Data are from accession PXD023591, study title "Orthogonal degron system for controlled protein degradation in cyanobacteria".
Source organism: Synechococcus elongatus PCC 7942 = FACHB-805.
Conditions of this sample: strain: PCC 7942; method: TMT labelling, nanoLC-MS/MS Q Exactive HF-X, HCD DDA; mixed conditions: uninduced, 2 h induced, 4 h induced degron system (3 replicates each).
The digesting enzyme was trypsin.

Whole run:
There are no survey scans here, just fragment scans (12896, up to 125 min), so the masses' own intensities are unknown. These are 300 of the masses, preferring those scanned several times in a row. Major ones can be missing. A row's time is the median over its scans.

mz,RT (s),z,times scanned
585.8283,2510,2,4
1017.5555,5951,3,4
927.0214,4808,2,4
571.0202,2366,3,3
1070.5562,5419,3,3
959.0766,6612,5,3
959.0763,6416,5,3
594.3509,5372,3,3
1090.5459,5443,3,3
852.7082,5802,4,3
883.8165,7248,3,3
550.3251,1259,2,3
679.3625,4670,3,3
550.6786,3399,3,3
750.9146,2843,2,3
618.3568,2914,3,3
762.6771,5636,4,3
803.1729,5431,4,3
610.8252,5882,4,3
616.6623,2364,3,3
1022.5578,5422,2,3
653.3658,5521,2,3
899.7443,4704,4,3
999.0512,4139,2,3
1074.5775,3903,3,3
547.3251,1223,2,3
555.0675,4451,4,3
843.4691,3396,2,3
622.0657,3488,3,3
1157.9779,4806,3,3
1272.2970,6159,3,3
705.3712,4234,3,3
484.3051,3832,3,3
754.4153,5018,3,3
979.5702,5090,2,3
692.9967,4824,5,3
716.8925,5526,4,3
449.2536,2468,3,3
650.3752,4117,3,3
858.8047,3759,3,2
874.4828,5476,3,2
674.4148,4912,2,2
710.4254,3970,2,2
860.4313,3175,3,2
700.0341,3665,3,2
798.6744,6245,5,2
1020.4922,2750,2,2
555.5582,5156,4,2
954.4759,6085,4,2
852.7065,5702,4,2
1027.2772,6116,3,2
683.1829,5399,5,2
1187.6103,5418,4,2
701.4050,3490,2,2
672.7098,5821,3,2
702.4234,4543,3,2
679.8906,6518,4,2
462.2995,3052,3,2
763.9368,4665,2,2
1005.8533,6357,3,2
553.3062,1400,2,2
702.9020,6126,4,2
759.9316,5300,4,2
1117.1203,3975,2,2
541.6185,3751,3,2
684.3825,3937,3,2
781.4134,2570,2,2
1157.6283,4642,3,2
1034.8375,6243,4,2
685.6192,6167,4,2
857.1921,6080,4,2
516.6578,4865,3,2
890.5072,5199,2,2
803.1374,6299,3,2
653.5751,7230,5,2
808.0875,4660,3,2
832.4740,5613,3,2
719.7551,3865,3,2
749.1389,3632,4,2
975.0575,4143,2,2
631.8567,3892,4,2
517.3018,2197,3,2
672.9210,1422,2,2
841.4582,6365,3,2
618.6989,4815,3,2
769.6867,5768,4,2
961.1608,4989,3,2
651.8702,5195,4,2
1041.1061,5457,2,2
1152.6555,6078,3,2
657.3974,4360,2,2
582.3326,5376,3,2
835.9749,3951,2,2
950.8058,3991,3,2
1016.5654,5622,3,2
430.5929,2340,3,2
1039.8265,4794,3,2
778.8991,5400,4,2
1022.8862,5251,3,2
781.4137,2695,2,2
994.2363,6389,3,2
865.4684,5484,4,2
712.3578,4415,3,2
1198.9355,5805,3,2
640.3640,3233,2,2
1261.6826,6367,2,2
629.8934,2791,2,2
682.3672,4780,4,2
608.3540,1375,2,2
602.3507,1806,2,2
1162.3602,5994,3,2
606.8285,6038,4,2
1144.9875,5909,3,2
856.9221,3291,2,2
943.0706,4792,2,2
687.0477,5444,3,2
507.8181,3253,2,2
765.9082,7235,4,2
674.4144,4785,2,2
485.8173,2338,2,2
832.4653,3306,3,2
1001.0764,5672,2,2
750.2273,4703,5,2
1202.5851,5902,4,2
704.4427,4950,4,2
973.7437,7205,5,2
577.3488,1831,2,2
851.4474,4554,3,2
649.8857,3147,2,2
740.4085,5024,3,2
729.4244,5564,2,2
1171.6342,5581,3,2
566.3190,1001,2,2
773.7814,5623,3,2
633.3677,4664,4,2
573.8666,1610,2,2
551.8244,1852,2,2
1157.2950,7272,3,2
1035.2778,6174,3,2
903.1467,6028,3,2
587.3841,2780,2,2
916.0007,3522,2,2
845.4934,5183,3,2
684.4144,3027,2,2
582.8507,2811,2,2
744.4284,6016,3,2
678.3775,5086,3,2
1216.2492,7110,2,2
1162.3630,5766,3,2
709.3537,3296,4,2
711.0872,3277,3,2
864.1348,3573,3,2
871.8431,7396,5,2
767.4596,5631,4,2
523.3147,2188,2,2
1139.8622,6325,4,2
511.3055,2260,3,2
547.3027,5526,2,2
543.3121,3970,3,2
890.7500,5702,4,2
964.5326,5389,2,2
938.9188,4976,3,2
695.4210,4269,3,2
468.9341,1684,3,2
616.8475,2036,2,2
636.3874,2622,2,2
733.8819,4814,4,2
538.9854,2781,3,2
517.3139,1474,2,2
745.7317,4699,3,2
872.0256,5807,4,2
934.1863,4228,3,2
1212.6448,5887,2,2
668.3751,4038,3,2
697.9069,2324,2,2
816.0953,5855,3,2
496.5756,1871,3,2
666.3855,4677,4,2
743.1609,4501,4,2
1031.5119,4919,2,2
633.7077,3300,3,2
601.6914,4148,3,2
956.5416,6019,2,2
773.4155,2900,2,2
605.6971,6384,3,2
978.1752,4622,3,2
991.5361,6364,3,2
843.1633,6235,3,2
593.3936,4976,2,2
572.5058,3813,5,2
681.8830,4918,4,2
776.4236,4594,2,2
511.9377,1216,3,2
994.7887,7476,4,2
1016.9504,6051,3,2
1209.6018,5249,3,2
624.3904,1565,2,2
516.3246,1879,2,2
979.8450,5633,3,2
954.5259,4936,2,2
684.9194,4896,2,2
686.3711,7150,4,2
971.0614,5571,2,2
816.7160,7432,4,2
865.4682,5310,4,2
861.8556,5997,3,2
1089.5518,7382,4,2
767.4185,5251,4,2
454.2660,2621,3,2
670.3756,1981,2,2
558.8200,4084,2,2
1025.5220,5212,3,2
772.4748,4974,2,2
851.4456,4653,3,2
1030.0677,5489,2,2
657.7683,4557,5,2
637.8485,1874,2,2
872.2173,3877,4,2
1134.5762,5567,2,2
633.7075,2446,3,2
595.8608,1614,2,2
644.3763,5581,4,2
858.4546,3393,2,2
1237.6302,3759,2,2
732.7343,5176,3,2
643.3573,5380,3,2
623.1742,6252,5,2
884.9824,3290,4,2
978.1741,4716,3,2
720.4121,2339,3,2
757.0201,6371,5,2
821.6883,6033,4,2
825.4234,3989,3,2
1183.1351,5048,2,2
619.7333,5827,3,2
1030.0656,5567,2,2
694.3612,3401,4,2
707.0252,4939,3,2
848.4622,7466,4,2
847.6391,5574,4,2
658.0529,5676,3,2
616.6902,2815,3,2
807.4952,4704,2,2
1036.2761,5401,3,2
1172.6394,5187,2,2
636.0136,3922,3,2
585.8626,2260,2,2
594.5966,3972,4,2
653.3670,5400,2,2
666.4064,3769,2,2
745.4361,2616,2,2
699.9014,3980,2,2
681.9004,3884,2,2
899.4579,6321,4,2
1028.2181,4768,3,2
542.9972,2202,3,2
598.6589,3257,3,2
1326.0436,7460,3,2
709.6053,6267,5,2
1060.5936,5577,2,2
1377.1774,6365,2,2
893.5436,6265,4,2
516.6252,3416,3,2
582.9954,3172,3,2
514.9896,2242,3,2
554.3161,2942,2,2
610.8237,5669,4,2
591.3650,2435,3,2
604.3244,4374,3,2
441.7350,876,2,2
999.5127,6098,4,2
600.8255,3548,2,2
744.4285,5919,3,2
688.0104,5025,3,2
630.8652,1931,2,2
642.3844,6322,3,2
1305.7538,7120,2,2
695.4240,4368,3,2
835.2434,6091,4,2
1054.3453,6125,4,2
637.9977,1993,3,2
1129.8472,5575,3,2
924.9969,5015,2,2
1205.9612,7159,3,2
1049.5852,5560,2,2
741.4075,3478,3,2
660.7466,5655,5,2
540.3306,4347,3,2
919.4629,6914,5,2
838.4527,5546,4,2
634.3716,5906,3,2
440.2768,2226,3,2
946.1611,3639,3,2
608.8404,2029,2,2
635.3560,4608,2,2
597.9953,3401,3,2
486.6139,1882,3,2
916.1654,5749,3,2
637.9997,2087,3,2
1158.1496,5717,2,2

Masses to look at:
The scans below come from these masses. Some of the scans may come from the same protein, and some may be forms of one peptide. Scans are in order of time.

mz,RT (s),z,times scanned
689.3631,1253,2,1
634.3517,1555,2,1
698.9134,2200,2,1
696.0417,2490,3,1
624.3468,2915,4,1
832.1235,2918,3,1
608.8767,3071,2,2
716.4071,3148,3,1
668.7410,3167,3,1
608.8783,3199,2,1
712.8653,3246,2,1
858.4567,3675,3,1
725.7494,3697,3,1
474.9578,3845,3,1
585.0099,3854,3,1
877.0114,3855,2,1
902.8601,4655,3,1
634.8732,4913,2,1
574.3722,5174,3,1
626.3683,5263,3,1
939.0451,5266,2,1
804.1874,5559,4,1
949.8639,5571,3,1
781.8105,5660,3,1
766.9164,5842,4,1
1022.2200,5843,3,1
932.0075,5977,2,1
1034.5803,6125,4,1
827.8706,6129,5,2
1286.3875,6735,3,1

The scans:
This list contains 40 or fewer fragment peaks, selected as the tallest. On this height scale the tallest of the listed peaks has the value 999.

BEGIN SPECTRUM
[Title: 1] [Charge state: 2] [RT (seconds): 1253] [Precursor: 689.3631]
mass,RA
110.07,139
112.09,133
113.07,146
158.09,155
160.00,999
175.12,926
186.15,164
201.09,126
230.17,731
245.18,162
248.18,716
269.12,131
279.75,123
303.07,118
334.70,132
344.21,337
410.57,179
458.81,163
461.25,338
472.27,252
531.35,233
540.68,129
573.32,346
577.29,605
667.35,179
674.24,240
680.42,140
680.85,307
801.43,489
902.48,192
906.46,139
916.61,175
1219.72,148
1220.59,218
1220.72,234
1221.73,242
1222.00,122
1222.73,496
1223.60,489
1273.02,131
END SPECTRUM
First choice: (tmt)-NQTIDTTAER
Estimated confidence: very strong, 99%
From: Inner membrane protein-like (Synpcc7942_1617, Q31MS2)
Peak annotations:
y1	175.12
intact tag	230.17
y5	577.29
b5	801.43
b3	573.32
b1	344.21
precursor-NH3++	680.85
b2	472.27
b6	902.48
y1-NH3	158.09
y8	906.46
immonium R-NH3	112.09

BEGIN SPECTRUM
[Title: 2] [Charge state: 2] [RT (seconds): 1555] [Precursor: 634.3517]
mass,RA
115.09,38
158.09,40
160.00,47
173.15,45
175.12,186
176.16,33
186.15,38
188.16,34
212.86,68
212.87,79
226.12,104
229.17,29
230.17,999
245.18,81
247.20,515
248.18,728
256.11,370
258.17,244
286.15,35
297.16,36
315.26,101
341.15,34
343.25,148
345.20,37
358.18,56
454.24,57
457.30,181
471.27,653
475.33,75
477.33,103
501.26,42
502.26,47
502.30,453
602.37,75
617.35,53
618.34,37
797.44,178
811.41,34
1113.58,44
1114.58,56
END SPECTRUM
First choice: (tmt)-LNPQDPQAR
Estimated confidence: very strong, 99%
From: TPR repeat (Synpcc7942_0910, Q31PS9)
Peak annotations:
intact tag	230.17
y4	471.27
y1	175.12
b2	457.30
b5	797.44
b1	343.25
a1	315.26
y4-NH3	454.24
y1-NH3	158.09
PQA internal	297.16
PQD internal	341.15
y7	811.41

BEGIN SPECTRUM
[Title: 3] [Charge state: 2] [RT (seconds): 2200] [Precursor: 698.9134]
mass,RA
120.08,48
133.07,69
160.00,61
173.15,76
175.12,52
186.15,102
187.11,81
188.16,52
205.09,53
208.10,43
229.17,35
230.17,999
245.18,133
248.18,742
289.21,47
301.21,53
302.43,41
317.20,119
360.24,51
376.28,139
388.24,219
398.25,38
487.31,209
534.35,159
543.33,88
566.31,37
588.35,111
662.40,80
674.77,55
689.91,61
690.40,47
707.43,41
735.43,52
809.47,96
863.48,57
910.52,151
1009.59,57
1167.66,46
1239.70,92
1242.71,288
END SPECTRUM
First choice: (tmt)-SAVTFQGTK(tmt)
Estimated confidence: very strong, 99%
From: Inner membrane protein-like (Synpcc7942_1617, Q31MS2)
Peak annotations:
intact tag	230.17
b2	388.24
b3	487.31
y3	534.35
y6	910.52
y1	376.28
b1	317.20
b4	588.35
y5	809.47
y4	662.40
precursor-H2O++	689.91
b6	863.48
y7	1009.59
b5	735.43
a2	360.24
immonium F	120.08
a1	289.21
precursor-NH3++	690.40
a5	707.43

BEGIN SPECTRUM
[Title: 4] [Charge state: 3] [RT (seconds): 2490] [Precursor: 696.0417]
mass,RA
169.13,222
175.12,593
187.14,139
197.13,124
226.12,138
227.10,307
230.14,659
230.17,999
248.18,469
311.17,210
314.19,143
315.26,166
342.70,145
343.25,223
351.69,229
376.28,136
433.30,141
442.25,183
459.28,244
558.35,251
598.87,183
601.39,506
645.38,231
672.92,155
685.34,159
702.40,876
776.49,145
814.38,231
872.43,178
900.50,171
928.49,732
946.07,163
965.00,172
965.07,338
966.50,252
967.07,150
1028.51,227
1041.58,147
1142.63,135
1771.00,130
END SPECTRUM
First choice: (tmt)-LSQSGPEITIEAGDQRR
Estimated confidence: very strong, 99%
From: Probable anion transporting ATPase (Synpcc7942_2085, Q31LF4)
Peak annotations:
intact tag	230.17
b5	702.40
b7	928.49
y3++	230.14
y1	175.12
PE internal	227.10
b3	558.35
y3	459.28
b4	645.38
y7-NH3	814.38
y6++	351.69
y9-NH3	1028.51
b1	343.25
y3-NH3	442.25
y16++	872.43
a7	900.50
a1	315.26
y6-NH3	685.34
b8	1041.58
b9	1142.63

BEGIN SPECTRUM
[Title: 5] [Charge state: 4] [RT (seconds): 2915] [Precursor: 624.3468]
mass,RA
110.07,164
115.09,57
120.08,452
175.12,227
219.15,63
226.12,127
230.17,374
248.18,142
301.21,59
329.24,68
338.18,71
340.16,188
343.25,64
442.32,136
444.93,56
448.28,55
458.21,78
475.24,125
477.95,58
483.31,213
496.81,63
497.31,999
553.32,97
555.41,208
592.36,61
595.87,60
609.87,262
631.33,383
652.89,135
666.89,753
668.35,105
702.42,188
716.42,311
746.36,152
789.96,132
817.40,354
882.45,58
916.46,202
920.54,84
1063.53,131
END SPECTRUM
First choice: (tmt)-AFSTK(tmt)PQNVFVADGVHYR
Estimated confidence: very strong, 99%
From: Inner membrane protein-like (Synpcc7942_1617, Q31MS2)
Peak annotations:
b5++	497.31
b8++	666.89
immonium F	120.08
y5	631.33
intact tag	230.17
y7	817.40
b9++	716.42
b7++	609.87
y1	175.12
y8	916.46
PQN internal	340.16
immonium H	110.07
y6	746.36
b10++	789.96
y9	1063.53
PQ internal	226.12
y3	475.24
y3-NH3	458.21
y2	338.18
b1	301.21
b2	448.28

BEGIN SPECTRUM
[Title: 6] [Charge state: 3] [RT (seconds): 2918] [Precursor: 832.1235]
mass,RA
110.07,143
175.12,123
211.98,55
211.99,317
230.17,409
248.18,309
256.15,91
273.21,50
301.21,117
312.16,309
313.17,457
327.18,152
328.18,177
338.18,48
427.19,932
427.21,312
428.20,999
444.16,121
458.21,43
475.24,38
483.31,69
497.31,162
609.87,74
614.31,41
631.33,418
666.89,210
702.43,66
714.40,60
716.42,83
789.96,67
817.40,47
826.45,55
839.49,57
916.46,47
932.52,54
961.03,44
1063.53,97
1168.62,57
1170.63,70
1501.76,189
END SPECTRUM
The same neutral mass as scan 5, at another charge and at about the same time. The peaks in common include that scan's b10++, y1, y2, y3, y5, y7, y8 and y9.
First choice: (tmt)-AFSTK(tmt)PQNVFVADGVHYR
Estimated confidence: very strong, 99%
From: Inner membrane protein-like (Synpcc7942_1617, Q31MS2)
Peak annotations:
y5	631.33
intact tag	230.17
b8++	666.89
y13	1501.76
b5++	497.31
immonium H	110.07
y1	175.12
b1	301.21
y9	1063.53
b9++	716.42
b7++	609.87
b10++	789.96
b11++	839.49
precursor-NH3+++	826.45
b13++	932.52
a1	273.21
y2	338.18
y7	817.40
y8	916.46
b14++	961.03
y3-NH3	458.21
y5-NH3	614.31
y3	475.24

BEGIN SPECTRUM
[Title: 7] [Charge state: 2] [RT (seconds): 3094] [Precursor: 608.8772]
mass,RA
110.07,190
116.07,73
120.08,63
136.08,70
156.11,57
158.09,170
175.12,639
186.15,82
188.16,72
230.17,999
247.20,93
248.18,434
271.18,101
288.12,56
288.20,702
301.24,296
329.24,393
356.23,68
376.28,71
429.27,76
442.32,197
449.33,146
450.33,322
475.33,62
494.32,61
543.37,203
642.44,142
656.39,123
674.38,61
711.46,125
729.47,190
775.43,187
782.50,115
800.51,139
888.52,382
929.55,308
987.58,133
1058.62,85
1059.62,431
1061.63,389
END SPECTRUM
First choice: (tmt)-VITVSAELR
Estimated confidence: very strong, 99%
From: TPR repeat (Synpcc7942_0910, Q31PS9)
Peak annotations:
intact tag	230.17
y2	288.20
y1	175.12
b1	329.24
y8	888.52
b7	929.55
a1	301.24
b3	543.37
b2	442.32
b5	729.47
y7	775.43
y1-NH3	158.09
b4	642.44
b6	800.51
b5-H2O	711.46
b6-H2O	782.50
y2-NH3	271.18
y6	674.38
SAE internal	288.12

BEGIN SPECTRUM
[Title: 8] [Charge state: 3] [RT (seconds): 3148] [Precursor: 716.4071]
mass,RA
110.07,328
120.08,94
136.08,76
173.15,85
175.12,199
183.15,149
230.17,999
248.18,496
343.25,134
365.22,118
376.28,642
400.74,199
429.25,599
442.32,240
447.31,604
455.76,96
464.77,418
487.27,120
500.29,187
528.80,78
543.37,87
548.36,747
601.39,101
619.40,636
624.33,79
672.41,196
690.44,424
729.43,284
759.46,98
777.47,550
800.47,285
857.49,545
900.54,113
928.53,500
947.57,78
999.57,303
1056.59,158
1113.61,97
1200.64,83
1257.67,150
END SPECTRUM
First choice: (tmt)-LVTEGAGAAGGSGLSAATAK(tmt)
Estimated confidence: very strong, 99%
From: Inner membrane protein-like (Synpcc7942_1617, Q31MS2)
Peak annotations:
intact tag	230.17
y3	548.36
y1	376.28
y4	619.40
y2	447.31
y6	777.47
b7	857.49
b8	928.53
y5	690.44
b9	999.57
b6	800.47
b5	729.43
b2	442.32
b4	672.41
b10	1056.59
b13	1257.67
b1	343.25
a8	900.54
y4-H2O	601.39
y6-H2O	759.46
b11	1113.61
b3	543.37
b12	1200.64
y8	947.57

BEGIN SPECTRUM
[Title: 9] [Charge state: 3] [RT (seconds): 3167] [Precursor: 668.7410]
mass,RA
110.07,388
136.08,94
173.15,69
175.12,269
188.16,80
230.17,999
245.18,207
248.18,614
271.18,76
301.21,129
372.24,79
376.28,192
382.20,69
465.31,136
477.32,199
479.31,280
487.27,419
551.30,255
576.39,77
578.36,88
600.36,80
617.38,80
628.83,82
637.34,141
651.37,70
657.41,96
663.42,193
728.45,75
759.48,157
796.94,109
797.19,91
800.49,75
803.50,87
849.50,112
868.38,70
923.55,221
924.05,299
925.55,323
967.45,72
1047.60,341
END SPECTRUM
First choice: (tmt)-AADLK(tmt)PTWSVTK(tmt)
Estimated confidence: very strong, 99%
From: Inner membrane protein-like (Synpcc7942_1617, Q31MS2)
Peak annotations:
intact tag	230.17
b3	487.27
y7	1047.60
b5++	479.31
y2	477.32
y4	663.42
y1	376.28
y9++	759.48
b1	301.21
y5	849.50
b7++	578.36
b4	600.36
b2	372.24
y3	576.39

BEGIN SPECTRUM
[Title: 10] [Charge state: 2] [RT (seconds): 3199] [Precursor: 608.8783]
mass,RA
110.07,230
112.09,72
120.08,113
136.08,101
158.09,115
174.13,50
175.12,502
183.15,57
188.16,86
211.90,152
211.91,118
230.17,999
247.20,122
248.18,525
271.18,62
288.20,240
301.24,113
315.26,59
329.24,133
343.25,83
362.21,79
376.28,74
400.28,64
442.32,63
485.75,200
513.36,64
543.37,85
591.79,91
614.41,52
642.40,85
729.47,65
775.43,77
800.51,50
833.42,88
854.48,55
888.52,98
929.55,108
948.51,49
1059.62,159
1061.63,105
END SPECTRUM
Same precursor as scan 7, but 2 min later. The peaks in common include scan 7's b3, b5, b6, b7, y1, y2, y7 and y8.
First choice: (tmt)-VITVSAELR
Estimated confidence: very strong, 99%
From: TPR repeat (Synpcc7942_0910, Q31PS9)
Peak annotations:
intact tag	230.17
y1	175.12
y2	288.20
b1	329.24
y1-NH3	158.09
a1	301.24
b7	929.55
y8	888.52
b3	543.37
y7	775.43
immonium R-NH3	112.09
b5	729.47
b2	442.32
y2-NH3	271.18
b6	800.51

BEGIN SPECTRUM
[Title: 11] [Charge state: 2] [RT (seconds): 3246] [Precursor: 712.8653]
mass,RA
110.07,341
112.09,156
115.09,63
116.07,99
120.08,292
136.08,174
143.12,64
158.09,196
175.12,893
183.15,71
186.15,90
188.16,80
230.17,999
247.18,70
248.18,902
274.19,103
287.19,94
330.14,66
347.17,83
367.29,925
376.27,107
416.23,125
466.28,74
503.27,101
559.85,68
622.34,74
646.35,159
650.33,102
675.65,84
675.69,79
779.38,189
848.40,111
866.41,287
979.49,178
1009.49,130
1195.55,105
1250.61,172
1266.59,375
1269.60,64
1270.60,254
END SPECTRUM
First choice: (tmt)-GESFESLVGDR
Estimated confidence: very strong, 99%
From: Inner membrane protein-like (Synpcc7942_1617, Q31MS2)
Peak annotations:
intact tag	230.17
y1	175.12
immonium F	120.08
b6	866.41
y1-NH3	158.09
b5	779.38
b7	979.49
b10	1250.61
y6	646.35
immonium R-NH3	112.09
y9	1009.49
b2	416.23
b6-H2O	848.40
b4	650.33
b3	503.27
b1	287.19
y3	347.17
a4	622.34
y3-NH3	330.14

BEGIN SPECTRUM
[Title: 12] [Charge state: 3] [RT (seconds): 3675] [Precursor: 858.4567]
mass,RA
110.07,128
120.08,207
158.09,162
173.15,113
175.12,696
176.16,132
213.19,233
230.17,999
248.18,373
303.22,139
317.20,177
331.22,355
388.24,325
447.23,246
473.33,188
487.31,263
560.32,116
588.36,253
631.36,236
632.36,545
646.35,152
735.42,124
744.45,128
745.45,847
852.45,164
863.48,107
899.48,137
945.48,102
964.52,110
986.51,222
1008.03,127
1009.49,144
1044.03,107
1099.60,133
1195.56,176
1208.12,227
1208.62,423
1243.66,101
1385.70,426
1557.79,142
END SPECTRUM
Compared with scan 11, the neutral mass is about 1148.63 Da heavier. Shared peaks include scan 11's y1, y6 and y9.
First choice: (tmt)-SAVTFQGTK(tmt)GESFESLVGDR
Estimated confidence: very strong, 99%
From: Inner membrane protein-like (Synpcc7942_1617, Q31MS2)
Peak annotations:
intact tag	230.17
y1	175.12
b2	388.24
b3	487.31
b4	588.36
K(tmt)GES internal	631.36
immonium F	120.08
b1	317.20
y11	1195.56
precursor-H2O+++	852.45
y1-NH3	158.09
y6	646.35
y9	1009.49
b15++	1008.03
b5	735.42
b14++	964.52
y17++	1044.03
b6	863.48

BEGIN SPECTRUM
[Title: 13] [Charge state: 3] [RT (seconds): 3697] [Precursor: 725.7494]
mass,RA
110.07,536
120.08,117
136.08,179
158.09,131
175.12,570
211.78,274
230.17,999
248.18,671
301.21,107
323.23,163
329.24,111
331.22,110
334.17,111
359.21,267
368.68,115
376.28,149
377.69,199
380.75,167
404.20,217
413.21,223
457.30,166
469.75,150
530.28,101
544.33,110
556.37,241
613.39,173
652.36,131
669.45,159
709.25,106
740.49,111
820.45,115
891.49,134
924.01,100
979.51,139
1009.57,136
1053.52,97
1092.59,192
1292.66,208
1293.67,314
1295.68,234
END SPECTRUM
First choice: (tmt)-VGAVLASESSGLDDLK(tmt)R
Estimated confidence: very strong, 99%
From: Probable anion transporting ATPase (Synpcc7942_2085, Q31LF4)
Peak annotations:
intact tag	230.17
y1	175.12
b4	556.37
y4++	380.75
b3	457.30
y3++	323.23
b5	669.45
y1-NH3	158.09
b1	329.24
b6	740.49
y16++	924.01

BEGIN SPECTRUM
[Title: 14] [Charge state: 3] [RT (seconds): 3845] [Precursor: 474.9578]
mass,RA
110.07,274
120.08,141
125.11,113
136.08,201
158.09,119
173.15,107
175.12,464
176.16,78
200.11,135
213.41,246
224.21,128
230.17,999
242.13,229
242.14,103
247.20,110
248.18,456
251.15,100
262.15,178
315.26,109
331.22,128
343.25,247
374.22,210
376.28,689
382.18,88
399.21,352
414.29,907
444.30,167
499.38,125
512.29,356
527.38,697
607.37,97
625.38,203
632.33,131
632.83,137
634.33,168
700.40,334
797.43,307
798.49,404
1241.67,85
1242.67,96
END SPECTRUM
First choice: (tmt)-IAIVGDILHSR
Estimated confidence: very strong, 99%
From: Aspartate carbamoyltransferase catalytic subunit (pyrB, Q31QG7)
Peak annotations:
intact tag	230.17
b2	414.29
b3	527.38
y1	175.12
b6	798.49
y4	512.29
y3	399.21
y7	797.43
immonium H	110.07
b1	343.25
y5	625.38
y2	262.15
y3++	200.11
a3	499.38
y1-NH3	158.09
a1	315.26
LH internal	251.15
y5-H2O	607.37
y3-NH3	382.18

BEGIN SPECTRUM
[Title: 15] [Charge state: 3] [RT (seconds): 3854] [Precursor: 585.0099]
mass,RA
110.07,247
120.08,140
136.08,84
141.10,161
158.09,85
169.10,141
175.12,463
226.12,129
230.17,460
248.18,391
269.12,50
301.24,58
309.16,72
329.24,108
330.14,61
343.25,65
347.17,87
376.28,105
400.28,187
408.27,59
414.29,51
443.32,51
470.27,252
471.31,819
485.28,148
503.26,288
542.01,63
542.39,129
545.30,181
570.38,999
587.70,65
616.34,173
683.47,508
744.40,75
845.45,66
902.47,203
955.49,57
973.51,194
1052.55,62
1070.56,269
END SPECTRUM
First choice: (tmt)-VAAVLPAGTQLGVGDR
Estimated confidence: very strong, 99%
From: Inner membrane protein-like (Synpcc7942_1617, Q31MS2)
Peak annotations:
b4	570.38
b3	471.31
b5	683.47
y1	175.12
intact tag	230.17
y5	503.26
y11	1070.56
y9	902.47
y10	973.51
b2	400.28
y6	616.34
PA-CO internal	141.10
PA internal	169.10
PAG internal	226.12
a4	542.39
b1	329.24
y3	347.17
y1-NH3	158.09
y7	744.40
y8	845.45
y11-H2O	1052.55
y3-NH3	330.14
a1	301.24
y10-H2O	955.49
a3	443.32

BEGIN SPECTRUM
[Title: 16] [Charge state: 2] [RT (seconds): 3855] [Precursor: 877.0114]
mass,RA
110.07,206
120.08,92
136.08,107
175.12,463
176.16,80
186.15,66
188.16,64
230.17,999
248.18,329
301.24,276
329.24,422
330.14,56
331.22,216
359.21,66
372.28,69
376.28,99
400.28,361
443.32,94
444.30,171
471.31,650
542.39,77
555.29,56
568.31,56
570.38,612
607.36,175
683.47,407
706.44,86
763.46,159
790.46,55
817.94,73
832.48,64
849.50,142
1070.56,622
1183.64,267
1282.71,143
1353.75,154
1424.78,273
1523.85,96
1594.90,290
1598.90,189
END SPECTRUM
Same neutral mass as scan 15, in a different charge state and at about the same time. The peaks in common include that scan's b1, b2, b3, b4, b5, y1 and y11.
First choice: (tmt)-VAAVLPAGTQLGVGDR
Estimated confidence: strong, 90%
From: Inner membrane protein-like (Synpcc7942_1617, Q31MS2)
Peak annotations:
intact tag	230.17
b3	471.31
y11	1070.56
b4	570.38
y1	175.12
b1	329.24
b5	683.47
b2	400.28
a1	301.24
y15	1424.78
y12	1183.64
y14	1353.75
y13	1282.71
a3	443.32
a4	542.39
a2	372.28
PAGTQL internal	568.31
y3-NH3	330.14

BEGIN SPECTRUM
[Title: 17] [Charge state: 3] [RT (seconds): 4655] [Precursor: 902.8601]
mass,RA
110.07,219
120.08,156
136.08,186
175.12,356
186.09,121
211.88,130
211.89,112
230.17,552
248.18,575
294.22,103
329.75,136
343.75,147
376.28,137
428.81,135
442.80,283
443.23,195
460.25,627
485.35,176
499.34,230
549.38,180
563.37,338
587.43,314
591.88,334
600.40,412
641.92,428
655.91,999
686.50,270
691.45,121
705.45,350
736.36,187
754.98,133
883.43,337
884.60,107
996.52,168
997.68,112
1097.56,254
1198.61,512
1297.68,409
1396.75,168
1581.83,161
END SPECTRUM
First choice: (tmt)-K(tmt)VPTLQGQVVTTLFFEPSTR
Estimated confidence: very strong, 99%
From: Aspartate carbamoyltransferase catalytic subunit (pyrB, Q31QG7)
Peak annotations:
b8++	655.91
y4	460.25
intact tag	230.17
y10	1198.61
y11	1297.68
y1	175.12
b9++	705.45
b6++	563.37
y7	883.43
b7++	591.88
b1	587.43
b4++	442.80
b2	686.50
y9	1097.56
b5++	499.34
y4-NH3	443.23
y6	736.36
y8	996.52
y12	1396.75
y14	1581.83
immonium F	120.08
b2++	343.75
b10++	754.98
QG internal	186.09
b5	997.68
b4	884.60
b1++	294.22

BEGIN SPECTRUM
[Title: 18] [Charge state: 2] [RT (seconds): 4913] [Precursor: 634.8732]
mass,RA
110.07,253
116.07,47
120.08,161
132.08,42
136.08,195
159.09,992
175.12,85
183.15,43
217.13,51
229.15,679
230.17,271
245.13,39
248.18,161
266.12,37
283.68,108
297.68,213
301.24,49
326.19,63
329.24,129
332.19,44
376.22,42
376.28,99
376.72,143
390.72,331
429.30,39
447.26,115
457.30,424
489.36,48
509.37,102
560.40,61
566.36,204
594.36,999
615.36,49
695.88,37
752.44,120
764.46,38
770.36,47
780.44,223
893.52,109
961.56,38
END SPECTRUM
First choice: (tmt)-VQHWLFPI
Estimated confidence: very strong, 99%
From: TPR repeat (Synpcc7942_0910, Q31PS9)
Peak annotations:
b3	594.36
immonium W	159.09
y2	229.15
b2	457.30
b4++	390.72
intact tag	230.17
immonium H	110.07
b4	780.44
a3	566.36
immonium F	120.08
b1	329.24
a4	752.44
b5++	447.26
b5	893.52
FP-CO internal	217.13
a1	301.24
y3	376.22
FP internal	245.13
a2	429.30
QH internal	266.12

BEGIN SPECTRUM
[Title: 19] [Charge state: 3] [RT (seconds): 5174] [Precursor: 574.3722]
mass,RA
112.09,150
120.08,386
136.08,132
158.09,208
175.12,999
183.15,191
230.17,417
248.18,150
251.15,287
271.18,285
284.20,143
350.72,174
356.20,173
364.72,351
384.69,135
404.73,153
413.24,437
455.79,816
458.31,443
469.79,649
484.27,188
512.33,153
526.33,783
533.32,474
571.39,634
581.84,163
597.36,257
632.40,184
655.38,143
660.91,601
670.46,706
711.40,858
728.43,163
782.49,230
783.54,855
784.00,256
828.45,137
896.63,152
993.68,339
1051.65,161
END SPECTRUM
First choice: (tmt)-DRLNPLLVLGLIR
Estimated confidence: very strong, 99%
From: Probable soluble lytic transglycosylase (Synpcc7942_2131, Q31LA8)
Peak annotations:
y1	175.12
b4-NH3	711.40
y7	783.54
b7++	526.33
y6	670.46
b6++	469.79
y5	571.39
b10++	660.91
y4	458.31
b5++	413.24
intact tag	230.17
b4++	364.72
y9	993.68
b2++	251.15
y2-NH3	271.18
b3-NH3	597.36
y1-NH3	158.09
b2-NH3	484.27
b9++	632.40
b4-NH3++	356.20
b4	728.43
b7	1051.65
b5-NH3++	404.73
y8	896.63
immonium R-NH3	112.09
LGL internal	284.20

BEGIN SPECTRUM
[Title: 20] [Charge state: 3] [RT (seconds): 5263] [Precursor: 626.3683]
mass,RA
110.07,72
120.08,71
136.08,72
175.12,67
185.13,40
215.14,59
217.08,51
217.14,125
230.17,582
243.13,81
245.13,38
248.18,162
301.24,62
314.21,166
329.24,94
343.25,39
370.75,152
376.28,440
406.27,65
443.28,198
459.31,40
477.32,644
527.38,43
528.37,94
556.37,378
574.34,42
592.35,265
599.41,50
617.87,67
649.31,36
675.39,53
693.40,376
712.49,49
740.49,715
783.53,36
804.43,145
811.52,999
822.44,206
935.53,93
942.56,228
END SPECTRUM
First choice: (tmt)-VNLALAMLETDTK(tmt)
Estimated confidence: very strong, 99%
From: TPR repeat (Synpcc7942_0910, Q31PS9)
Peak annotations:
b6	811.52
b5	740.49
y2	477.32
intact tag	230.17
y1	376.28
b3	556.37
y4	693.40
y3	592.35
b7	942.56
y5	822.44
b2	443.28
y5-H2O	804.43
ML-CO internal	217.14
b1	329.24
a3	528.37
y6	935.53
LE internal	243.13
a1	301.24
LE-CO internal	215.14
y4-H2O	675.39
TD internal	217.08
a5	712.49
y3-H2O	574.34
LA internal	185.13
y2-H2O	459.31
ML internal	245.13
a6	783.53

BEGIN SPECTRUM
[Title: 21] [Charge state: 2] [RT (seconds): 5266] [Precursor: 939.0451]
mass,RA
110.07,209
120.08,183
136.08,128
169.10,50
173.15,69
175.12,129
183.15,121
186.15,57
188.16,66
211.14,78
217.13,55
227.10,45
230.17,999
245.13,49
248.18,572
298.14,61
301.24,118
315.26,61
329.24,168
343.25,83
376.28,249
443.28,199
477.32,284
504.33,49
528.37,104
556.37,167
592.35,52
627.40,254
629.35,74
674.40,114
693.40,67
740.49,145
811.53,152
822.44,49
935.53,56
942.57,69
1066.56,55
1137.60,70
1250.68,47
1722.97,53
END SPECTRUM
Same neutral mass as scan 20, in a different charge state and at about the same time. The peaks in common include that scan's b6, b7, y1, y2, y3, y4, y5 and y6.
First choice: (tmt)-VNLALAMLETDTK(tmt)
Estimated confidence: very strong, 99%
From: TPR repeat (Synpcc7942_0910, Q31PS9)
Peak annotations:
intact tag	230.17
y2	477.32
b4	627.40
y1	376.28
b2	443.28
b1	329.24
b3	556.37
b6	811.53
b5	740.49
a1	301.24
a3	528.37
y8	1137.60
b7	942.57
y4	693.40
y6	935.53
y7	1066.56
y3	592.35
y5	822.44
y9	1250.68

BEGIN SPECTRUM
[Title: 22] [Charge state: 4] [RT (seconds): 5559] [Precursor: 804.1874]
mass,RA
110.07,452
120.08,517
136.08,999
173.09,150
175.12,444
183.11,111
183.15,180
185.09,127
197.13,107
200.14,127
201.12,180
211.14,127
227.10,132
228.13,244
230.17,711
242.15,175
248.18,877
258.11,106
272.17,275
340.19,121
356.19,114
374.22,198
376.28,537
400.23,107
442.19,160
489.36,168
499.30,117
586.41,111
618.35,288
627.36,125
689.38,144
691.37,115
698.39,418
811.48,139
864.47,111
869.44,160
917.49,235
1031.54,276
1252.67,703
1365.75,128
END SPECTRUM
First choice: (tmt)-GSPFADINYTVNLQVLPSEQIAQVQPR
Estimated confidence: very strong, 99%
From: Inner membrane protein-like (Synpcc7942_1617, Q31MS2)
Peak annotations:
immonium Y	136.08
intact tag	230.17
y11	1252.67
immonium F	120.08
y1	175.12
y6	698.39
b4	618.35
b8	1031.54
y2	272.17
IN internal	228.13
b7	917.49
b2	374.22
TV internal	201.12
LP-CO internal	183.15
LQ internal	242.15
PSEQ internal	442.19
b5	689.38
y7	811.48
y12	1365.75
IN-CO internal	200.14
SP internal	185.09
LP internal	211.14
y5	627.36
y4	499.30
NLQ internal	356.19
TV-H2O internal	183.11
y3	400.23
EQ internal	258.11

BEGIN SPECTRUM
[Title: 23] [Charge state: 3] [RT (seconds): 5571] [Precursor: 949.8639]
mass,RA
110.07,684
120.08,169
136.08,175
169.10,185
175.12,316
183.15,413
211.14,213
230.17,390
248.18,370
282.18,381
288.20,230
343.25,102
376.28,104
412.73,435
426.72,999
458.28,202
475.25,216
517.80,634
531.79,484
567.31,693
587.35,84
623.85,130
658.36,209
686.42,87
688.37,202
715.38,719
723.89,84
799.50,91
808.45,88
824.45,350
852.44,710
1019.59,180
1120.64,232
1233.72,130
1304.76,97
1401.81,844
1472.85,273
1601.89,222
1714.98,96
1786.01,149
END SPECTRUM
First choice: (tmt)-LDAEGHPIAIEAPALTGYIVGLEIR
Estimated confidence: very strong, 99%
From: Uncharacterized protein (Synpcc7942_0100, Q31S37)
Peak annotations:
b6++	426.72
y13	1401.81
b5	715.38
b6	852.44
b9++	567.31
immonium H	110.07
b8++	531.79
PI-CO internal	183.15
intact tag	230.17
PIA internal	282.18
a6	824.45
y1	175.12
y14	1472.85
y10	1120.64
y2	288.20
y15	1601.89
b7++	475.25
PI internal	211.14
b4	658.36
b11++	688.37
b2	458.28
AP internal	169.10
y9	1019.59
immonium Y	136.08
y17	1786.01
b10++	623.85
y11	1233.72
b1	343.25
y12	1304.76
y16	1714.98
y7	799.50
y6	686.42
b12++	723.89
y5	587.35

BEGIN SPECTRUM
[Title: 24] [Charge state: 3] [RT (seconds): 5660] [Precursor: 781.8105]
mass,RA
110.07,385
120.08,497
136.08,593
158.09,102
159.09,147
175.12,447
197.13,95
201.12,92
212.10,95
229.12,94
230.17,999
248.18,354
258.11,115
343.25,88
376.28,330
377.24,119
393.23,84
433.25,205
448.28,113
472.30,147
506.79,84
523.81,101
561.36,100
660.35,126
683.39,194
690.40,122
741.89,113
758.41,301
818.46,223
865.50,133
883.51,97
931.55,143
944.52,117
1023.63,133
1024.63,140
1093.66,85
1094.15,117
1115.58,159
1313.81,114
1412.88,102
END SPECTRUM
First choice: (tmt)-FALEQLVQLELQLGRK(tmt)
Estimated confidence: very strong, 99%
From: Uncharacterized protein SEN0028 (SEN0028, Q8GJL3)
Peak annotations:
intact tag	230.17
immonium F	120.08
y1	376.28
b5	818.46
b6	931.55
b4	690.40
b1	377.24
y9	1313.81
b2	448.28
y10	1412.88
b3	561.36

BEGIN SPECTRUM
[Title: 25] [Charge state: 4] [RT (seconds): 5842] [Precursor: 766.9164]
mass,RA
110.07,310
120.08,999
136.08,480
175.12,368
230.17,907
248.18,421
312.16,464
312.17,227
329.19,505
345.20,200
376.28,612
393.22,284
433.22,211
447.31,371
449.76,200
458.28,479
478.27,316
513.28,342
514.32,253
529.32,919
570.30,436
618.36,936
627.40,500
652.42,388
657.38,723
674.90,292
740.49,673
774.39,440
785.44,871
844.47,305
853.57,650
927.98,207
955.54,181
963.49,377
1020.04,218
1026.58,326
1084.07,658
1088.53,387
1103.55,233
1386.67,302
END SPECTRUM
First choice: (tmt)-DIAQQLGAIAQALRPADESLGFGPSPGR
Estimated confidence: very strong, 99%
From: Uncharacterized protein (Synpcc7942_0100, Q31S37)
Peak annotations:
immonium F	120.08
b3	529.32
intact tag	230.17
b5	785.44
b4	657.38
y22++	1084.07
y3	329.19
b2	458.28
y8	774.39
y6	570.30
y19++	963.49
y1	175.12
y5	513.28
b8	1026.58
y14	1386.67
y11	1103.55
y3-NH3	312.17
y20++	1020.04
y18++	927.98
b1	345.20
b7	955.54

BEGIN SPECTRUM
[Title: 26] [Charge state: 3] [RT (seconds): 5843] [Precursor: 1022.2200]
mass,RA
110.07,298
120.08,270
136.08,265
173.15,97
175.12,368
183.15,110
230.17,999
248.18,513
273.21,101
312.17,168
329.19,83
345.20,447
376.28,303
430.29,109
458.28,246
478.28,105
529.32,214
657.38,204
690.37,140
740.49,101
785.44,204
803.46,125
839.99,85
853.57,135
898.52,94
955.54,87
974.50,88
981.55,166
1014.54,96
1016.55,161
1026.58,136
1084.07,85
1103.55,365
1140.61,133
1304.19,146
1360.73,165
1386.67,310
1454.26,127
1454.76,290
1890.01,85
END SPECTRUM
The same neutral mass as scan 25, in a different charge state and at about the same time. Recurring here: that scan's b5, b7, b8, y1, y3, y11, y14 and y22++.
First choice: (tmt)-DIAQQLGAIAQALRPADESLGFGPSPGR
Estimated confidence: strong, 90%
From: Uncharacterized protein (Synpcc7942_0100, Q31S37)
Peak annotations:
intact tag	230.17
b1	345.20
y1	175.12
y11	1103.55
y14	1386.67
immonium F	120.08
b2	458.28
b3	529.32
b5	785.44
b4	657.38
y3-NH3	312.17
b17++	981.55
y27++	1360.73
precursor-NH3+++	1016.55
y26++	1304.19
b8	1026.58
y23++	1140.61
a2	430.29
b6	898.52
y10	974.50
b7	955.54
b14++	839.99
y22++	1084.07
y3	329.19

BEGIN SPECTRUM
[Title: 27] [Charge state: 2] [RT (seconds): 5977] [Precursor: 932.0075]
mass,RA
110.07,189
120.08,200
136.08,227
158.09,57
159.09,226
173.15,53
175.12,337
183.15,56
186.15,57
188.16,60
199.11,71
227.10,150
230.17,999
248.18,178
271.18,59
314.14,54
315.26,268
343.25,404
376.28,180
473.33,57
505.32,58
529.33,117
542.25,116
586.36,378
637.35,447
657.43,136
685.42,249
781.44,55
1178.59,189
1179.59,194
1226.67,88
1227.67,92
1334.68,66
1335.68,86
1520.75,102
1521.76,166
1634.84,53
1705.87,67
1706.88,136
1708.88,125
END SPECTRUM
First choice: (tmt)-LWGVPESLDWYLR
Estimated confidence: very strong, 99%
From: Probable anion transporting ATPase (Synpcc7942_2085, Q31LF4)
Peak annotations:
intact tag	230.17
y4	637.35
b1	343.25
b3	586.36
y1	175.12
a1	315.26
b4	685.42
immonium Y	136.08
immonium W	159.09
y9 isotope	1179.59
y9	1178.59
y12 isotope	1521.76
PE internal	227.10
a4	657.43
b2	529.33
PESLD internal	542.25
y12	1520.75
b9 isotope	1227.67
b9	1226.67
y11 isotope	1335.68
PE-CO internal	199.11
y11	1334.68
y2-NH3	271.18
y1-NH3	158.09
PES internal	314.14

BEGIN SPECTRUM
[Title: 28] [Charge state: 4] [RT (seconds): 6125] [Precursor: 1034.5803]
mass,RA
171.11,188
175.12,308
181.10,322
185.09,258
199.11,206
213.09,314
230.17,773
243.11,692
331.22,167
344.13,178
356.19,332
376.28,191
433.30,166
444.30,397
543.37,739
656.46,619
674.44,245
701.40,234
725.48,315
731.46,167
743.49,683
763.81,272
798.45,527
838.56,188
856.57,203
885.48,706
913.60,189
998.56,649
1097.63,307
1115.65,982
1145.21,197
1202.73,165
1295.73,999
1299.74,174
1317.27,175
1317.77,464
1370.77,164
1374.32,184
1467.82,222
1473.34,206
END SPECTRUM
First choice: (tmt)-TLVLSLGSDPSPDMLLDK(tmt)DLVATPTVISPNLEAVR
Estimated confidence: very strong, 99%
From: Probable anion transporting ATPase (Synpcc7942_2085, Q31LF4)
Peak annotations:
y12	1295.73
b9	1115.65
intact tag	230.17
b3	543.37
y8	885.48
b5	743.49
y9	998.56
b4	656.46
y7	798.45
b2	444.30
TP-H2O internal	181.10
b5-H2O	725.48
DP internal	213.09
y1	175.12
y10	1097.63
PS internal	185.09
LDK(tmt)D internal	701.40
y14	1467.82
TP internal	199.11
b6	856.57
b7	913.60
b6-H2O	838.56
LG internal	171.11
PDM internal	344.13
b11	1299.74
b1	331.22

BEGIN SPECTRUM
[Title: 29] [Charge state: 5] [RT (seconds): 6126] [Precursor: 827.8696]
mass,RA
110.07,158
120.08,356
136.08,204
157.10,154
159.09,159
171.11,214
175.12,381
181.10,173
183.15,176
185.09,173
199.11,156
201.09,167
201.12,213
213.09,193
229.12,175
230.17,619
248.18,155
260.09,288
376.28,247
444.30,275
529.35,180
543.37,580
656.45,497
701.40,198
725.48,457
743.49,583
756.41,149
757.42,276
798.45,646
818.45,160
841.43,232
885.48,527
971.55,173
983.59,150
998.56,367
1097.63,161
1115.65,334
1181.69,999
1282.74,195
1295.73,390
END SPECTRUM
The same neutral mass as scan 28, at another charge and at about the same time. Shared peaks include scan 28's b5, b9, y1, y7, y8, y9, y10 and y12.
First choice: (tmt)-TLVLSLGSDPSPDMLLDK(tmt)DLVATPTVISPNLEAVR
Estimated confidence: strong, 90%
From: Probable anion transporting ATPase (Synpcc7942_2085, Q31LF4)
Peak annotations:
y20-H2O++	1181.69
y7	798.45
intact tag	230.17
b5	743.49
b3	543.37
y8	885.48
b4	656.45
b5-H2O	725.48
y12	1295.73
y1	175.12
y9	998.56
b9	1115.65
GSD internal	260.09
b2	444.30
LG internal	171.11
LS internal	201.12
y6	701.40
DP internal	213.09
LD internal	229.12
PS internal	185.09
TP-H2O internal	181.10
EA internal	201.09
y10	1097.63
TP internal	199.11
PS-CO internal	157.10

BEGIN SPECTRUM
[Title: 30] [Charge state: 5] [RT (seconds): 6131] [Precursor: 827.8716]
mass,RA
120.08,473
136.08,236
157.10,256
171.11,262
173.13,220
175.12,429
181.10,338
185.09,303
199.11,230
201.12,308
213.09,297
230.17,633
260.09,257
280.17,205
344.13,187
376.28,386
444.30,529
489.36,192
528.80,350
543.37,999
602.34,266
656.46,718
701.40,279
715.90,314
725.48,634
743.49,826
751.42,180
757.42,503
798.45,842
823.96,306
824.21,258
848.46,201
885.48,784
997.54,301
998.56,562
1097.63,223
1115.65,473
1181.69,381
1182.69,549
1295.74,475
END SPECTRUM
The same precursor as scan 29 and at about the same time. Shared peaks include scan 29's b9, y1, y6, y7, y8, y9, y10 and y12.
First choice: (tmt)-TLVLSLGSDPSPDMLLDK(tmt)DLVATPTVISPNLEAVR
Estimated confidence: strong, 90%
From: Probable anion transporting ATPase (Synpcc7942_2085, Q31LF4)
Peak annotations:
b3	543.37
y7	798.45
b5	743.49
y8	885.48
b4	656.46
b5-H2O	725.48
intact tag	230.17
y9	998.56
b2	444.30
y12	1295.74
b9	1115.65
y1	175.12
y20-H2O++	1181.69
TP-H2O internal	181.10
LS internal	201.12
PS internal	185.09
DP internal	213.09
y6	701.40
LG internal	171.11
GSD internal	260.09
PS-CO internal	157.10
TP internal	199.11
y10	1097.63
LS-CO internal	173.13
PDM internal	344.13

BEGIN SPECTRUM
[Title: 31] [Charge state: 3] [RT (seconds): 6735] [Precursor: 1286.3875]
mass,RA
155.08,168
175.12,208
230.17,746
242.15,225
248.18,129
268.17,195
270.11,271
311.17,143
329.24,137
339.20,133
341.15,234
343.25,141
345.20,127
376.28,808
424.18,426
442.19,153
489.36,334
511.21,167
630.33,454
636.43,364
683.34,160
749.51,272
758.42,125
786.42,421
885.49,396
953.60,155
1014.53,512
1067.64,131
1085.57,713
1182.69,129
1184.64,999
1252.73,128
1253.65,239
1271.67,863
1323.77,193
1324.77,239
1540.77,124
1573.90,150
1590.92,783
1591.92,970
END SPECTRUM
First choice: (tmt)-VGEDGVVEAVSPGDATLQVTIPGIAANNGFLFIK(tmt)
Estimated confidence: strong, 90%
From: Inner membrane protein-like (Synpcc7942_1617, Q31MS2)
Peak annotations:
b10	1184.64
y13 isotope	1591.92
b11	1271.67
y1	376.28
y13	1590.92
intact tag	230.17
b9	1085.57
b8	1014.53
b4	630.33
b6	786.42
b7	885.49
y3	636.43
y2	489.36
y4	749.51
PGD internal	270.11
y10 isotope	1324.77
PGDA internal	341.15
LQ internal	242.15
IPG internal	268.17
y10	1323.77
PG internal	155.08
y6	953.60
PGDAT internal	442.19
y13-NH3	1573.90
b1	329.24
PGIA internal	339.20
y7	1067.64
y9	1252.73
a6	758.42
b14	1540.77

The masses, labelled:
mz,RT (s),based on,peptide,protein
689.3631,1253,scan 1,(tmt)-NQTIDTTAER,Inner membrane protein-like (Q31MS2)
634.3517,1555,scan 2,(tmt)-LNPQDPQAR,TPR repeat (Q31PS9)
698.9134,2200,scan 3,(tmt)-SAVTFQGTK(tmt),Inner membrane protein-like (Q31MS2)
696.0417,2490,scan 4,(tmt)-LSQSGPEITIEAGDQRR,Probable anion transporting ATPase (Q31LF4)
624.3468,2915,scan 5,(tmt)-AFSTK(tmt)PQNVFVADGVHYR,Inner membrane protein-like (Q31MS2)
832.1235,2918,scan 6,(tmt)-AFSTK(tmt)PQNVFVADGVHYR,Inner membrane protein-like (Q31MS2)
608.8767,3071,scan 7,(tmt)-VITVSAELR,TPR repeat (Q31PS9)
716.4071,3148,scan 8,(tmt)-LVTEGAGAAGGSGLSAATAK(tmt),Inner membrane protein-like (Q31MS2)
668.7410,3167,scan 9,(tmt)-AADLK(tmt)PTWSVTK(tmt),Inner membrane protein-like (Q31MS2)
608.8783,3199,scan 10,(tmt)-VITVSAELR,TPR repeat (Q31PS9)
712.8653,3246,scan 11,(tmt)-GESFESLVGDR,Inner membrane protein-like (Q31MS2)
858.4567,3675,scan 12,(tmt)-SAVTFQGTK(tmt)GESFESLVGDR,Inner membrane protein-like (Q31MS2)
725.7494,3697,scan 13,(tmt)-VGAVLASESSGLDDLK(tmt)R,Probable anion transporting ATPase (Q31LF4)
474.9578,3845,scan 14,(tmt)-IAIVGDILHSR,pyrB
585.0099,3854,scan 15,(tmt)-VAAVLPAGTQLGVGDR,Inner membrane protein-like (Q31MS2)
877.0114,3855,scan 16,(tmt)-VAAVLPAGTQLGVGDR,Inner membrane protein-like (Q31MS2)
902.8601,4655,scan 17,(tmt)-K(tmt)VPTLQGQVVTTLFFEPSTR,pyrB
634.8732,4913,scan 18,(tmt)-VQHWLFPI,TPR repeat (Q31PS9)
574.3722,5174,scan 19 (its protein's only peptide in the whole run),(tmt)-DRLNPLLVLGLIR,Probable soluble lytic transglycosylase (Q31LA8) (rests on one peptide)
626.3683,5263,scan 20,(tmt)-VNLALAMLETDTK(tmt),TPR repeat (Q31PS9)
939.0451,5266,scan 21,(tmt)-VNLALAMLETDTK(tmt),TPR repeat (Q31PS9)
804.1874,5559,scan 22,(tmt)-GSPFADINYTVNLQVLPSEQIAQVQPR,Inner membrane protein-like (Q31MS2)
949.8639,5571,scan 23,(tmt)-LDAEGHPIAIEAPALTGYIVGLEIR,Uncharacterized protein (Q31S37)
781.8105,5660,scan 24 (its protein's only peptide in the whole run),(tmt)-FALEQLVQLELQLGRK(tmt),Uncharacterized protein SEN0028 (Q8GJL3) (rests on one peptide)
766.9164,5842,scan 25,(tmt)-DIAQQLGAIAQALRPADESLGFGPSPGR,Uncharacterized protein (Q31S37)
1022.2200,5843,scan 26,(tmt)-DIAQQLGAIAQALRPADESLGFGPSPGR,Uncharacterized protein (Q31S37)
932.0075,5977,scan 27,(tmt)-LWGVPESLDWYLR,Probable anion transporting ATPase (Q31LF4)
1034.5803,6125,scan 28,(tmt)-TLVLSLGSDPSPDMLLDK(tmt)DLVATPTVISPNLEAVR,Probable anion transporting ATPase (Q31LF4)
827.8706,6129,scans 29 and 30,(tmt)-TLVLSLGSDPSPDMLLDK(tmt)DLVATPTVISPNLEAVR,Probable anion transporting ATPase (Q31LF4)
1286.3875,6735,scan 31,(tmt)-VGEDGVVEAVSPGDATLQVTIPGIAANNGFLFIK(tmt),Inner membrane protein-like (Q31MS2)

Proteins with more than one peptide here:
- Scans 1, 3, 5, 6, 8, 9, 11, 12, 15, 16, 22 and 31: 10 peptides of Inner membrane protein-like (Synpcc7942_1617, Q31MS2). These scans cover residues 118-210, 217-250 and 349-378 of its 392 residues.
- Scans 2, 7, 10, 18, 20 and 21: 4 peptides of TPR repeat (Synpcc7942_0910, Q31PS9). These scans cover residues 71-92, 104-112 and 135-142 of its 142 residues.
- Scans 4, 13, 27, 28, 29 and 30: 4 peptides of Probable anion transporting ATPase (Synpcc7942_2085, Q31LF4). These scans cover residues 33-67, 141-153, 243-259 and 314-330 of its 358 residues.
- Scans 14 and 17: 2 peptides of Aspartate carbamoyltransferase catalytic subunit (pyrB, Q31QG7). These scans cover residues 40-59 and 172-182 of its 338 residues.
- Scans 23, 25 and 26: 2 peptides of Uncharacterized protein (Synpcc7942_0100, Q31S37). These scans cover residues 15-42 and 58-82 of its 184 residues.